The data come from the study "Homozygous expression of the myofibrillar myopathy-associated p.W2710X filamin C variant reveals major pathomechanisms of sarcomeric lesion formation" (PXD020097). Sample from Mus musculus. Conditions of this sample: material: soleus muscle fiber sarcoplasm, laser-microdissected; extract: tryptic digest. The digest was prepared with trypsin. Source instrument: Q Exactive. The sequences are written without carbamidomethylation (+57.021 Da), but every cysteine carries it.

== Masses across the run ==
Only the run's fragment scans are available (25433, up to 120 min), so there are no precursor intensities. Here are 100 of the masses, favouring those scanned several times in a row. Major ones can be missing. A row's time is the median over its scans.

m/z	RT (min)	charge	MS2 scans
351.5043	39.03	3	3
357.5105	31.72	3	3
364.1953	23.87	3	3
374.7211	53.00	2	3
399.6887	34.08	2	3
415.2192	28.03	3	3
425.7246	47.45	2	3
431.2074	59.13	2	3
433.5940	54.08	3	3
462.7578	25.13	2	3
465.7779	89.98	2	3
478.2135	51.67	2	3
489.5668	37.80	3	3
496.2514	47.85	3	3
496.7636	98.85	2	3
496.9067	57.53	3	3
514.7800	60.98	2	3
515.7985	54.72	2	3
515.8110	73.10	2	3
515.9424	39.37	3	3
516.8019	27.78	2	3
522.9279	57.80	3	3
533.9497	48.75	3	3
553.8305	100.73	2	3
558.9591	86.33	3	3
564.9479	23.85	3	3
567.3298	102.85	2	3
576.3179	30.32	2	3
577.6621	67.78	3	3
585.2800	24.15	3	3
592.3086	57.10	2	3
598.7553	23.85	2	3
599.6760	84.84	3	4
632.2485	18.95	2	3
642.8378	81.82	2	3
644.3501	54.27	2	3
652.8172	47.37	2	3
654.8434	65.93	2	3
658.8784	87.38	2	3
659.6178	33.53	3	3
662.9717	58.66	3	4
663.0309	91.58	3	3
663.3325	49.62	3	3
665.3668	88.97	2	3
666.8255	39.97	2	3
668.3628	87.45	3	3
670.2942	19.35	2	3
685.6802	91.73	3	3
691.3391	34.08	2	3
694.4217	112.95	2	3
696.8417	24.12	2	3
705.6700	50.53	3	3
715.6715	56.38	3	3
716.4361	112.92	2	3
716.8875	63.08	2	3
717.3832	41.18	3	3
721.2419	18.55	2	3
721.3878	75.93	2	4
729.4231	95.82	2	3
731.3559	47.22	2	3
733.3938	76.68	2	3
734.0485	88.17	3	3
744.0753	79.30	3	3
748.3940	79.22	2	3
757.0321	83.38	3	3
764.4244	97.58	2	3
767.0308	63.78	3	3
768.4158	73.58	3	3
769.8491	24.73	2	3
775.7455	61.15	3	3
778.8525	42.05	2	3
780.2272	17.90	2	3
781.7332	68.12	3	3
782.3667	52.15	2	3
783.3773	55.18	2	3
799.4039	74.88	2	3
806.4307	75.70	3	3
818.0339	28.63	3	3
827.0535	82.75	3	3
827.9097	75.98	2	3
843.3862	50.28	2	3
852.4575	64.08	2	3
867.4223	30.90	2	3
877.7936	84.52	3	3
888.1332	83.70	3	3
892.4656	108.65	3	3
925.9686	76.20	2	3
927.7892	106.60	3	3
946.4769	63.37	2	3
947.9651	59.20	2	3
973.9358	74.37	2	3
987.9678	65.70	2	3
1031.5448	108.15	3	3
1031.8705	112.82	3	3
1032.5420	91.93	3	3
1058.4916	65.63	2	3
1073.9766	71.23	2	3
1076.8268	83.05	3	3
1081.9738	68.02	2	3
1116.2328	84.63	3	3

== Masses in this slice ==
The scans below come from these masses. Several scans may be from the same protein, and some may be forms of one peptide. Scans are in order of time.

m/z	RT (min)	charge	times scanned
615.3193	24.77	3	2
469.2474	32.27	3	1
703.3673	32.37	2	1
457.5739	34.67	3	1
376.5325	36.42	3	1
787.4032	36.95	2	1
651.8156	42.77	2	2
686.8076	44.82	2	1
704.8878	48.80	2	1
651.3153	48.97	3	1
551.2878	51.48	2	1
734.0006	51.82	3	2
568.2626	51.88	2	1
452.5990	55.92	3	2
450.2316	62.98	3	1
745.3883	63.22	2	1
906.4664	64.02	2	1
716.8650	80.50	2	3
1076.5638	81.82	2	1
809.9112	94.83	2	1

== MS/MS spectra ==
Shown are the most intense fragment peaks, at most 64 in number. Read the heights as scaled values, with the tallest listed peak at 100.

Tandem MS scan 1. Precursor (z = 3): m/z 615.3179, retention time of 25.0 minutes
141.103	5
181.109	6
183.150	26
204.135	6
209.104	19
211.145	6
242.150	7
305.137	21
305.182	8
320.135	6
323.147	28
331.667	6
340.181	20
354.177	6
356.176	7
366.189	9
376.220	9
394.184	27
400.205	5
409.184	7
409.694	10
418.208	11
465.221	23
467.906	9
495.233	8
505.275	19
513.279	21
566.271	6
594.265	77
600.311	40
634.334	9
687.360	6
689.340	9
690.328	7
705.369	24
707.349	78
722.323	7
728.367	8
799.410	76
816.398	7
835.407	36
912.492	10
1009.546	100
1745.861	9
Peak assignments: no ion series assigned
Proposed peptide: not identified

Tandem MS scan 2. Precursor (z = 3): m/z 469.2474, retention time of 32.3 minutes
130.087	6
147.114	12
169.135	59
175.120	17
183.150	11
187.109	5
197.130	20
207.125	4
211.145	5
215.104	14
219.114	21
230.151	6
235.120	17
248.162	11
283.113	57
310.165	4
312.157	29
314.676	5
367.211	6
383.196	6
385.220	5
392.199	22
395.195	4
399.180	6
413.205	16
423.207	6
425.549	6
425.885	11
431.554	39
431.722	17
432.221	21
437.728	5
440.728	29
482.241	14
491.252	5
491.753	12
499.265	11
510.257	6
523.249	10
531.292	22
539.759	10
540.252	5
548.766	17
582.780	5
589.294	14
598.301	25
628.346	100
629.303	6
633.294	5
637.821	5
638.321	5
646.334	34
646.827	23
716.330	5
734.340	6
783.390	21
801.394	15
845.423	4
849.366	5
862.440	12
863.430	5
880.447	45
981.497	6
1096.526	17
Peak assignments:
  130.087 y1-17
  147.114 y1
  169.135 internal-PV-28
  183.150 a2
  187.109 internal-VD-28
  197.130 internal-PV
  207.125 internal-PH-28
  211.145 b2
  215.104 internal-VD
  230.151 y2-18
  235.120 internal-PH
  248.162 y2
  312.157 internal-PVD
  367.211 y3-18
  383.196 y6-18^2+
  385.220 y3
  392.199 y6^2+
  399.180 internal-HFN
  413.205 internal-PVDT
  431.554 y11^3+
  431.722 y7-18^2+
  440.728 y7^2+
  482.241 y4-17
  491.252 y8^2+
  499.265 y4
  510.257 internal-PVDTP
  539.759 y9-18^2+
  540.252 y9-17^2+
  548.766 y9^2+
  589.294 y10-18^2+
  598.301 y10^2+
  629.303 y5-17
  633.294 internal-PHFNH
  637.821 y11-18^2+
  638.321 y11-18^2+ isotope
  646.334 y5
  646.827 y11^2+
  734.340 internal-PHFNHT
  783.390 y6
  862.440 y7-18
  863.430 y7-17
  880.447 y7
  981.497 y8
  1096.526 y9
Proposed peptide: LPVDTPHFNHTK (confidence 99%)

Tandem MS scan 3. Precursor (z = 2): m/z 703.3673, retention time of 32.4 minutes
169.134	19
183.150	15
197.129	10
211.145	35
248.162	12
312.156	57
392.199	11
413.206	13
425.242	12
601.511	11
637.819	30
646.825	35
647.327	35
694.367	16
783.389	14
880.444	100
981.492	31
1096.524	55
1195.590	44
The same neutral mass as scan 2, at another charge and at about the same time. Recurring here: that scan's b2, y2, y6, y6^2+, y7, y8, y9 and y11^2+.
Peak assignments:
  169.134 internal-PV-28
  183.150 a2
  197.129 internal-PV
  211.145 b2
  248.162 y2
  312.156 internal-PVD
  392.199 y6^2+
  413.206 internal-PVDT
  425.242 b4
  637.819 y11-18^2+
  646.825 y11^2+
  647.327 y11^2+ isotope
  694.367 prec-18^2+
  783.389 y6
  880.444 y7
  981.492 y8
  1096.524 y9
  1195.590 y10
Proposed peptide: LPVDTPHFNHTK (confidence 99%)

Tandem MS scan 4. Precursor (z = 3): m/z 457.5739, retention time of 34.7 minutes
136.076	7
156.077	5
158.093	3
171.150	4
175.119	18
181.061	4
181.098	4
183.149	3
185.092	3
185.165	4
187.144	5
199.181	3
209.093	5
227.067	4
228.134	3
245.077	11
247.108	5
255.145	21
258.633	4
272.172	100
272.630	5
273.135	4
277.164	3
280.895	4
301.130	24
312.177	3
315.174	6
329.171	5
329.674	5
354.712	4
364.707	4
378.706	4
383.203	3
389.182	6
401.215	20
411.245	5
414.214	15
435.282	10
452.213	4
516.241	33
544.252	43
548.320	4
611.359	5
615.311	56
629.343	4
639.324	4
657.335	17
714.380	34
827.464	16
Peak assignments:
  136.076 immonium Y
  158.093 y1-17
  175.119 y1
  227.067 internal-DE-18
  245.077 internal-DE
  255.145 y2-17
  272.172 y2
  272.630 b4^2+
  273.135 internal-YH-28
  301.130 internal-YH
  329.171 b5^2+
  378.706 b6^2+
  383.203 y3-18
  389.182 b3-18
  401.215 y3
  414.214 internal-YHL
  516.241 y4
  544.252 b4
  615.311 y5
  629.343 a5
  639.324 b5-18
  657.335 b5
  714.380 y6
  827.464 y7
Proposed peptide: DKYHLVVDEPR (confidence 99%)

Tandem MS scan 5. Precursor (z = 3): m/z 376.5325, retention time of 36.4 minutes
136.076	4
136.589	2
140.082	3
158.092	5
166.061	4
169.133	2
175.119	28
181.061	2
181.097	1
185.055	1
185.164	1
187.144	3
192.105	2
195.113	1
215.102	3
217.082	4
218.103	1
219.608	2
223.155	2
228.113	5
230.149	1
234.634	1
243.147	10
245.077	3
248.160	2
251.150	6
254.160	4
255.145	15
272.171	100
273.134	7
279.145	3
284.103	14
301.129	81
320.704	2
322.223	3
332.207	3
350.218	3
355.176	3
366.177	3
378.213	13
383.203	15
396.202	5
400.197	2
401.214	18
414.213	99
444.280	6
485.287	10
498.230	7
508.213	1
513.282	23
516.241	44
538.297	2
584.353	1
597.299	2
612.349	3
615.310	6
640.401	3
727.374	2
Against scan 4, the neutral mass is about 243.12 Da lighter. The peaks in common include scan 4's y1, y2, y3, y4 and y5. Moved by the same mass: scan 4's b4 to 301.129 (b2 here), b5 to 414.213 (b3 here).
Peak assignments:
  136.076 immonium Y
  136.589 y2^2+
  158.092 y1-17
  175.119 y1
  192.105 y3-18^2+
  215.102 internal-VD
  217.082 internal-DE-28
  223.155 internal-HL-28
  245.077 internal-DE
  251.150 internal-HL
  254.160 y2-18
  255.145 y2-17
  272.171 y2
  273.134 a2
  301.129 b2
  350.218 internal-HLV
  383.203 y3-18
  396.202 b3-18
  401.214 y3
  414.213 b3
  485.287 a4
  498.230 y4-18
  513.282 b4
  516.241 y4
  584.353 a5
  597.299 y5-18
  612.349 b5
  615.310 y5
  727.374 b6
Proposed peptide: YHLVVDEPR (confidence 99%)

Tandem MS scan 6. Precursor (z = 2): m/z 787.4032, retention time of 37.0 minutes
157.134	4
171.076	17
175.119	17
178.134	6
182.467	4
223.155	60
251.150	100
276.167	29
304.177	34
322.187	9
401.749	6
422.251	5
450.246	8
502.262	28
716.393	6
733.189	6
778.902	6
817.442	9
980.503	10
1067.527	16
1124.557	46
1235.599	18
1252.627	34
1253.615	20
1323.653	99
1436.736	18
Peak assignments:
  175.119 y1
  223.155 a2
  251.150 b2
  276.167 y2
  304.177 b3-18
  322.187 b3
  422.251 a4
  450.246 b4
  502.262 y4
  716.393 y6
  817.442 y7
  980.503 y8
  1067.527 y9
  1124.557 y10
  1235.599 y11-17
  1252.627 y11
  1323.653 y12
  1436.736 y13
Proposed peptide: HLAQGSYTTLPETR (confidence 99%)

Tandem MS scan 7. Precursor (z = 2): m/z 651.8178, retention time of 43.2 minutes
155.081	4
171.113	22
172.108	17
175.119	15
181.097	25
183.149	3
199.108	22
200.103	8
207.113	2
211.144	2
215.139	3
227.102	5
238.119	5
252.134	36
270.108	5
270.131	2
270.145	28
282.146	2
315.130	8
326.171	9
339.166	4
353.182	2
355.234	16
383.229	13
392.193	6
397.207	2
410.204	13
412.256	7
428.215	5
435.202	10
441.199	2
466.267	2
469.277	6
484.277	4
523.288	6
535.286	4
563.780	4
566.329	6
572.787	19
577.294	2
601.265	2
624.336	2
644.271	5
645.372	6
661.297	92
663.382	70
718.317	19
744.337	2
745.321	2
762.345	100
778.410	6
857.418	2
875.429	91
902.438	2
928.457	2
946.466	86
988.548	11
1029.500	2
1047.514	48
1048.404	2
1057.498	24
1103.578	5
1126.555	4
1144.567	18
Peak assignments:
  171.113 internal-TP-28
  175.119 y1
  181.097 internal-TP-18
  199.108 internal-TP
  215.139 internal-IT
  227.102 internal-PE
  238.119 b3-18
  252.134 internal-PTA-18
  270.145 internal-PTA
  339.166 b4-18
  383.229 internal-PTAI
  410.204 b5-18
  428.215 b5
  435.202 y3
  484.277 internal-PTAIT
  523.288 b6-18
  563.780 y10-18^2+
  572.787 y10^2+
  624.336 b7-18
  644.271 y5-17
  661.297 y5
  744.337 y6-18
  745.321 y6-17
  762.345 y6
  857.418 y7-18
  875.429 y7
  928.457 y8-18
  946.466 y8
  1029.500 y9-18
  1047.514 y9
  1126.555 y10-18
  1144.567 y10
Proposed peptide: GTPTAITPEMER (confidence 90%)

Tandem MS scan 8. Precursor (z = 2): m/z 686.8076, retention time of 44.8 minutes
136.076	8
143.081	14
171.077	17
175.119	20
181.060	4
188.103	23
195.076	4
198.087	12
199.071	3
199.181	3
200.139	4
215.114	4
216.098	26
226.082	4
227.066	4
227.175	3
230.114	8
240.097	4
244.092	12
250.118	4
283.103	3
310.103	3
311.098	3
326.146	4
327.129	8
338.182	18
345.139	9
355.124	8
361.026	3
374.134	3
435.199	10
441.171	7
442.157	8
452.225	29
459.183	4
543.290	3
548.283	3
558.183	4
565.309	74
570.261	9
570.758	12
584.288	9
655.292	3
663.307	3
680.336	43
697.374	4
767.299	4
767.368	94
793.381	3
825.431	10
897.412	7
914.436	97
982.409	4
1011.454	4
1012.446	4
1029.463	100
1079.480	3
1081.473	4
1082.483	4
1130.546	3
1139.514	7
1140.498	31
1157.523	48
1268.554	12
Peak assignments:
  136.076 immonium Y
  175.119 y1
  188.103 a2
  198.087 b2-18
  199.071 b2-17
  216.098 b2
  230.114 internal-TQ
  244.092 internal-QD
  326.146 b3-18
  327.129 b3-17
  338.182 y2
  345.139 internal-TQD
  435.199 y3-17
  441.171 b4-18
  442.157 b4-17
  452.225 y3
  459.183 b4
  548.283 y4-17
  565.309 y4
  570.261 y9-18^2+
  570.758 y9-18^2+ isotope
  663.307 y5-17
  680.336 y5
  767.368 y6
  897.412 y7-17
  914.436 y7
  1011.454 y8-18
  1012.446 y8-17
  1029.463 y8
  1139.514 y9-18
  1140.498 y9-17
  1157.523 y9
Proposed peptide: NTQDFSDINYR (confidence 99%)

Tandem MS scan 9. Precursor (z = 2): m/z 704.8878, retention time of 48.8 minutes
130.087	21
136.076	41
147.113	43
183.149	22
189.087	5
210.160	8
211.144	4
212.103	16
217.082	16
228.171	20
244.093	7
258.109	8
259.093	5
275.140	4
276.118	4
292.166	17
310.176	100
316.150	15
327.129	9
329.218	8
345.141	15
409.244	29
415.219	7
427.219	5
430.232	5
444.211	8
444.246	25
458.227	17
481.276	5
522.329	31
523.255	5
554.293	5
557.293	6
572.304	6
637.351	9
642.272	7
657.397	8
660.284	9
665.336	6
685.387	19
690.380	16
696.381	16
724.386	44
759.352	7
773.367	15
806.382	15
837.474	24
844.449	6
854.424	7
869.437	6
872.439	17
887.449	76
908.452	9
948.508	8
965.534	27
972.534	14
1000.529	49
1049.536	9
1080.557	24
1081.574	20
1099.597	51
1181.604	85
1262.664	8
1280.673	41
Peak assignments:
  130.087 y1-17
  136.076 immonium Y
  147.113 y1
  189.087 internal-TD-28
  210.160 b2-18
  211.144 b2-17
  217.082 internal-TD
  228.171 b2
  244.093 internal-DQ
  292.166 y2-18
  310.176 y2
  316.150 internal-VTD
  327.129 internal-TDQ-18
  329.218 b3
  345.141 internal-TDQ
  409.244 y3
  415.219 internal-SDIV
  427.219 b4-17
  444.211 internal-VTDQ
  444.246 b4
  458.227 internal-TDQI
  522.329 y4
  554.293 b5-18
  572.304 b5
  637.351 y5
  657.397 a6
  685.387 b6
  696.381 prec-17^2+
  724.386 y6
  837.474 y7
  869.437 b8-18
  887.449 b8
  948.508 y8-17
  965.534 y8
  972.534 a9
  1000.529 b9
  1080.557 y9
  1099.597 b10
  1181.604 y10
  1262.664 b11
  1280.673 y11
Proposed peptide: KVTDQISDIVYK (confidence 99%)

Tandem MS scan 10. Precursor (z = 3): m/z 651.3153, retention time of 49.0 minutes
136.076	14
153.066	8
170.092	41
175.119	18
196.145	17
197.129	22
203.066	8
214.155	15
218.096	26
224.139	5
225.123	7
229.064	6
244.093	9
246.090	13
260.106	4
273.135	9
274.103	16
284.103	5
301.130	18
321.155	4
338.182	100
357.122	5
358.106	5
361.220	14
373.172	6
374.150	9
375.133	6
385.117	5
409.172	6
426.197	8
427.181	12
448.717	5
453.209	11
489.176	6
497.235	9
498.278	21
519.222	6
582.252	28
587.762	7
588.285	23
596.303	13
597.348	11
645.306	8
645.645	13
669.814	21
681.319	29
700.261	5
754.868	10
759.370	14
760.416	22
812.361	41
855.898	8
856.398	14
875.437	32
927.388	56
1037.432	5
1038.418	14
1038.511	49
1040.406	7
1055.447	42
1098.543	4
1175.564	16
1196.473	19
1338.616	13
Peak assignments:
  136.076 immonium Y
  175.119 y1
  214.155 a2
  224.139 b2-18
  225.123 b2-17
  274.103 internal-SDA
  361.220 y3
  373.172 internal-SDAV
  426.197 b4-18
  427.181 b4-17
  448.717 b8-18^2+
  497.235 b5-18
  498.278 y4
  587.762 b10-18^2+
  588.285 y9^2+
  596.303 b6-18
  597.348 y5
  645.306 prec-18^3+
  645.645 prec-17^3+
  669.814 y10^2+
  754.868 y12^2+
  759.370 b7-18
  760.416 y6
  855.898 y14^2+
  856.398 y14^2+ isotope
  875.437 y7
  1175.564 y9
  1338.616 y10
Proposed peptide: QLSDAVYHYDYVHSVR (confidence 99%)
Looks chimeric with: NMQDMVEDYR (2+, m/z 650.77): b2 246.090, y2 338.182, b3 374.150, y3 453.209, b4 489.176, y4 582.252, y5 681.319, y6 812.361, y7 927.388, y8 1055.447

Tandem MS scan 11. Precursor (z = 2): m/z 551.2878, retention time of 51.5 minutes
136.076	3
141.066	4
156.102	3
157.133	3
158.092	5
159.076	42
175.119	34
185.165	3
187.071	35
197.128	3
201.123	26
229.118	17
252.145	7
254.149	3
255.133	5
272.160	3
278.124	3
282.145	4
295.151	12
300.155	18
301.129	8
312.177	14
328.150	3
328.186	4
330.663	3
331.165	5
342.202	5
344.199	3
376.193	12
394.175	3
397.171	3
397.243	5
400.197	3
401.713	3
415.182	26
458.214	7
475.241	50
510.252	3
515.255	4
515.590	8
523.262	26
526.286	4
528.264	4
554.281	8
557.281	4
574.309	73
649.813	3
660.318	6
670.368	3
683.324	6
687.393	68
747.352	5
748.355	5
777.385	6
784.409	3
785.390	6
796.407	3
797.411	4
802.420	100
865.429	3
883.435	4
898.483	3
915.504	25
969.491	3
Peak assignments:
  136.076 immonium Y
  158.092 y1-17
  159.076 a2
  175.119 y1
  187.071 b2
  201.123 internal-LD-28
  229.118 internal-LD
  272.160 a3
  282.145 b3-18
  295.151 y2-17
  300.155 b3
  301.129 internal-YH
  312.177 y2
  328.186 internal-DIV
  342.202 internal-LDI
  344.199 y5^2+
  397.171 b4-18
  400.197 internal-VYH
  401.713 y6^2+
  415.182 b4
  458.214 y3-17
  475.241 y3
  510.252 b5-18
  528.264 b5
  557.281 y4-17
  574.309 y4
  670.368 y5-17
  687.393 y5
  784.409 y6-18
  785.390 y6-17
  802.420 y6
  898.483 y7-17
  915.504 y7
Proposed peptide: DALDIVYHR (confidence 99%)

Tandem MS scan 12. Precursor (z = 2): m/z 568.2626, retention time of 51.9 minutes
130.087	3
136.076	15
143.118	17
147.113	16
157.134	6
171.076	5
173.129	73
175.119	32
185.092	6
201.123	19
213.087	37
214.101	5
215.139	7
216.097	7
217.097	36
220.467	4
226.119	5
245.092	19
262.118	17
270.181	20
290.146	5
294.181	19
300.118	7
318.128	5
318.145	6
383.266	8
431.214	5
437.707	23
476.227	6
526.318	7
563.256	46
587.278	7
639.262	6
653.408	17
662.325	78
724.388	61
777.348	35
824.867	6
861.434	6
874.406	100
Peak assignments:
  175.119 y1
  185.092 internal-PD-28
  213.087 internal-PD
  245.092 b2-17
  262.118 b2
  290.146 y2
  437.707 y7^2+
  476.227 y3
  563.256 y4
  662.325 y5
  777.348 y6
  874.406 y7
Proposed peptide: FNPDVSWDR (confidence 99%)

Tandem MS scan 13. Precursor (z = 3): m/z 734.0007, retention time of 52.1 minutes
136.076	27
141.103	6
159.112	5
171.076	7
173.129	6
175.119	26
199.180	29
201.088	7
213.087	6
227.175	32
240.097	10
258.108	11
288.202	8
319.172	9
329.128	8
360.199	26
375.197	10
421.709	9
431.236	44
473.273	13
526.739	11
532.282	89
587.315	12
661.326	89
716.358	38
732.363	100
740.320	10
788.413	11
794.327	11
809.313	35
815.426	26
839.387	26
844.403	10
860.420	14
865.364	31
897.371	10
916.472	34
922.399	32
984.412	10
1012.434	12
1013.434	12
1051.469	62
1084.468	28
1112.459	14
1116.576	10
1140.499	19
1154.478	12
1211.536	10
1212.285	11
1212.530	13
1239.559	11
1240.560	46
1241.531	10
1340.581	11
Peak assignments: no ion series assigned
Proposed peptide: no confident match

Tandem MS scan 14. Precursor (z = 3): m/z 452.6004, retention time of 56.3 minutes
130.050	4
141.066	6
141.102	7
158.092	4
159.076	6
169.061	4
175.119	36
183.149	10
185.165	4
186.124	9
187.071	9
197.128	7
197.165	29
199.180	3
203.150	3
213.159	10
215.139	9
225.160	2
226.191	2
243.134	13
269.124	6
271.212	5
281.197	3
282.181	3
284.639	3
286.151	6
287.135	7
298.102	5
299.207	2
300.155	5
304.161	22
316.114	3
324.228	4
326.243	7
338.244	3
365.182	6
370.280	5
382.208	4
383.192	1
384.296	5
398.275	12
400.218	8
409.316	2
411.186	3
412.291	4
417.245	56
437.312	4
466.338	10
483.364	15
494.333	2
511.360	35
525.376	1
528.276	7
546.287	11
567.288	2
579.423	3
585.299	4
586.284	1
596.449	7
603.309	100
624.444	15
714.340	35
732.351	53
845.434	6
Peak assignments:
  158.092 y1-17
  175.119 y1
  185.165 a2
  213.159 b2
  286.151 y2-18
  287.135 y2-17
  299.207 internal-VAK
  300.155 internal-LDA
  304.161 y2
  326.243 b3
  400.218 y3-17
  417.245 y3
  528.276 y4-18
  546.287 y4
Proposed peptide: VILDAVAKELER (confidence 75%)

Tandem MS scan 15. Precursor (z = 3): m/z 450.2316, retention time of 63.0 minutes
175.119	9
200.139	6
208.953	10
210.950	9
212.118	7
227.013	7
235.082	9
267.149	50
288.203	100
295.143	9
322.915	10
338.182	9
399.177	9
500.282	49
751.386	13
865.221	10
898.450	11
Peak assignments:
  175.119 y1
  267.149 internal-FF-28
  288.203 y2
  295.143 internal-FF
  399.177 internal-FNH
  500.282 y4
  751.386 y6
  898.450 y7
Proposed peptide: GVFFFNHPDLR (confidence 99%)

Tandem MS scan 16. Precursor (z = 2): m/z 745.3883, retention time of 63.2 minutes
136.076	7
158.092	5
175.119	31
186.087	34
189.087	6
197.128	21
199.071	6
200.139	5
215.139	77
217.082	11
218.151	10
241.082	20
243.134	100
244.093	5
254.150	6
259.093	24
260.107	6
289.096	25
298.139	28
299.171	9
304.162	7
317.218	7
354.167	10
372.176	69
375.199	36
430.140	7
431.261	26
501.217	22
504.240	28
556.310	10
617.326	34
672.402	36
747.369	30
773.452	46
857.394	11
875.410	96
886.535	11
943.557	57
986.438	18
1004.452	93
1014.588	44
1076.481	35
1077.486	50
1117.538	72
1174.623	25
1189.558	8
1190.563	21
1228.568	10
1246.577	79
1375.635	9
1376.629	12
Peak assignments:
  189.087 a2
  199.071 b2-18
  200.139 y2-18
  217.082 b2
  218.151 y2
  289.096 internal-CAG
  298.139 b3-18
  299.171 internal-AIN
  317.218 y3
  431.261 y4
  672.402 y7
  773.452 y8
  886.535 y9
  943.557 y10
  1014.588 y11
  1174.623 y12
Proposed peptide: DTVCAGLTGAINVAK (confidence 99%)
Looks chimeric with: IEELEEEIEAER (2+, m/z 744.86): y1 175.119, b2 243.134, y2 304.162, b3 372.176, y3 375.199, y4 504.240, y5 617.326, y7 875.410, y8 1004.452, y9 1117.538, y10 1246.577

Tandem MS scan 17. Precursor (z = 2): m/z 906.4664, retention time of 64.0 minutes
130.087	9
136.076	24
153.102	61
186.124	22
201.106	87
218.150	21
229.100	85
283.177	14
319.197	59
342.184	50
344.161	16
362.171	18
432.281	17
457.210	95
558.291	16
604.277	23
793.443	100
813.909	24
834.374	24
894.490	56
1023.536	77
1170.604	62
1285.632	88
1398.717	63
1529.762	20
Peak assignments:
  130.087 y1-17
  136.076 immonium Y
  186.124 b2
  201.106 internal-PM-28
  218.150 y2
  229.100 internal-PM
  283.177 b3
  319.197 y3
  342.184 internal-PML
  344.161 internal-PTY-18
  362.171 internal-PTY
  432.281 y4
  457.210 internal-PMLD
  604.277 internal-PMLDF
  793.443 y7
  813.909 y14^2+
  894.490 y8
  1023.536 y9
  1170.604 y10
  1285.632 y11
  1398.717 y12
  1529.762 y13
Proposed peptide: GKPMLDFETPTYITAK (confidence 99%)

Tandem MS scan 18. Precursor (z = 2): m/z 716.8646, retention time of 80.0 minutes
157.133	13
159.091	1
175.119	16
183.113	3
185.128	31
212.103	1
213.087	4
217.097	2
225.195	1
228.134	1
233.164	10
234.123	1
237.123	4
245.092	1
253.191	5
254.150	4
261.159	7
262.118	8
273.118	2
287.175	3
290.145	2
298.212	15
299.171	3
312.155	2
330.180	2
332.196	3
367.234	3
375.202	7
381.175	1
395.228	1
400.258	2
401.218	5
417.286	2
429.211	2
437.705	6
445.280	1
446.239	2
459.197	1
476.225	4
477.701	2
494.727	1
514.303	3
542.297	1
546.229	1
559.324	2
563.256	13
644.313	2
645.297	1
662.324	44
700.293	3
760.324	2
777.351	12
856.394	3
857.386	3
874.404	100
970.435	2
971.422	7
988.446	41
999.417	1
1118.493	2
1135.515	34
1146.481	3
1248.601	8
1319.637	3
Against scan 12, this peptide measures about 297.20 Da heavier. The peaks in common include that scan's y1, y2, y3, y4, y5, y6, y7 and y7^2+. Moved by the same mass: scan 12's b2 to 559.324 (b5 here).
Peak assignments:
  157.133 a2
  159.091 immonium W
  175.119 y1
  185.128 b2
  212.103 internal-NP
  213.087 internal-PD
  233.164 internal-LF-28
  234.123 internal-FN-28
  261.159 internal-LF
  262.118 internal-FN
  273.118 y2-17
  290.145 y2
  298.212 b3
  312.155 internal-PDV
  332.196 internal-ALF
  375.202 internal-LFN
  417.286 a4
  437.705 y7^2+
  445.280 b4
  446.239 internal-ALFN
  459.197 y3-17
  476.225 y3
  494.727 y8^2+
  542.297 b5-17
  546.229 y4-17
  559.324 b5
  563.256 y4
  644.313 y5-18
  645.297 y5-17
  662.324 y5
  700.293 internal-PDVSWD
  760.324 y6-17
  777.351 y6
  856.394 y7-18
  874.404 y7
  970.435 y8-18
  971.422 y8-17
  988.446 y8
  1118.493 y9-17
  1135.515 y9
  1248.601 y10
  1319.637 y11
Proposed peptide: LALFNPDVSWDR (confidence 99%)

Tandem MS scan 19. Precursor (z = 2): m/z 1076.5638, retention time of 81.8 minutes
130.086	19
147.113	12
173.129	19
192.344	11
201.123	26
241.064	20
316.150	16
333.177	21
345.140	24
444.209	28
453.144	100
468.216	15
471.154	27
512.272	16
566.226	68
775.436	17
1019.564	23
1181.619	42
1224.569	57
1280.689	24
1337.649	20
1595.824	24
Peak assignments:
  130.086 y1-17
  147.113 y1
  173.129 a2
  201.123 b2
  316.150 b3
  345.140 internal-TDQ
  444.209 b4
  775.436 y6
  1181.619 y9
  1280.689 y10
  1595.824 y13
Proposed peptide: VTDQISDIVYKDDLTWLK (confidence 90%)

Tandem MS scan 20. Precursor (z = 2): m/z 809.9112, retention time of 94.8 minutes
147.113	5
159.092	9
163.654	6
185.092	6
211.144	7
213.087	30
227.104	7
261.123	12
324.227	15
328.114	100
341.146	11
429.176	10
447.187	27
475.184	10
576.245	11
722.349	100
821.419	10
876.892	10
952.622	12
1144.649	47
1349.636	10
Peak assignments:
  147.113 y1
  159.092 immonium W
  185.092 a2
  211.144 internal-PL
  213.087 b2
  261.123 internal-PY
  324.227 internal-PLL
  328.114 b3
  447.187 a4
  475.184 b4
  576.245 internal-PYWE
  722.349 y5
  821.419 y6
  1144.649 y9
Proposed peptide: PDDFPLLVPYWEK (confidence 99%)

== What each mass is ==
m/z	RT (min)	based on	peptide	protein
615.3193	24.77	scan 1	unknown	-
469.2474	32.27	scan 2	LPVDTPHFNHTK	Neb
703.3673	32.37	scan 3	LPVDTPHFNHTK	Neb
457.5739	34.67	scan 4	DKYHLVVDEPR	Neb
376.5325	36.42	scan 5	YHLVVDEPR	Neb
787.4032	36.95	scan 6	HLAQGSYTTLPETR	Neb
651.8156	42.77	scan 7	GTPTAITPEMER	Neb
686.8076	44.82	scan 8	NTQDFSDINYR	Neb
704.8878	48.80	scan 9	KVTDQISDIVYK	Neb
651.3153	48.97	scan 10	QLSDAVYHYDYVHSVR	Neb
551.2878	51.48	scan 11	DALDIVYHR	Neb
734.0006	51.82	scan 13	unknown	-
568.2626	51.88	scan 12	FNPDVSWDR	Ndufa4
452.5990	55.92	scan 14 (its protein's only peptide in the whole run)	VILDAVAKELER (uncertain)	Smarcal1, if the peptide is right (rests on one peptide)
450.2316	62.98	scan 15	GVFFFNHPDLR	Ndufs3
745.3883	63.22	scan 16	DTVCAGLTGAINVAK	Plin4
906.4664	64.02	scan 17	GKPMLDFETPTYITAK	Neb
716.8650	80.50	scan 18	LALFNPDVSWDR	Ndufa4
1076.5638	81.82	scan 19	VTDQISDIVYKDDLTWLK	Neb
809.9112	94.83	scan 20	PDDFPLLVPYWEK	Casq1

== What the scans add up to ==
- Scans 2, 3, 4, 5, 6, 7, 8, 9, 10, 11, 17 and 19: 11 peptides of Nebulin (Neb, A0A571BF58). These scans cover residues 5558-5576, 5632-5647, 5687-5698, 6006-6014, 6139-6149, 6418-6431, 6670-6685, 7013-7024 and 7316-7326 of its 7523 residues.
- Scans 12 and 18: 2 peptides of Cytochrome c oxidase subunit NDUFA4 (Ndufa4, Q62425). These scans cover residues 36-47 of its 82 residues.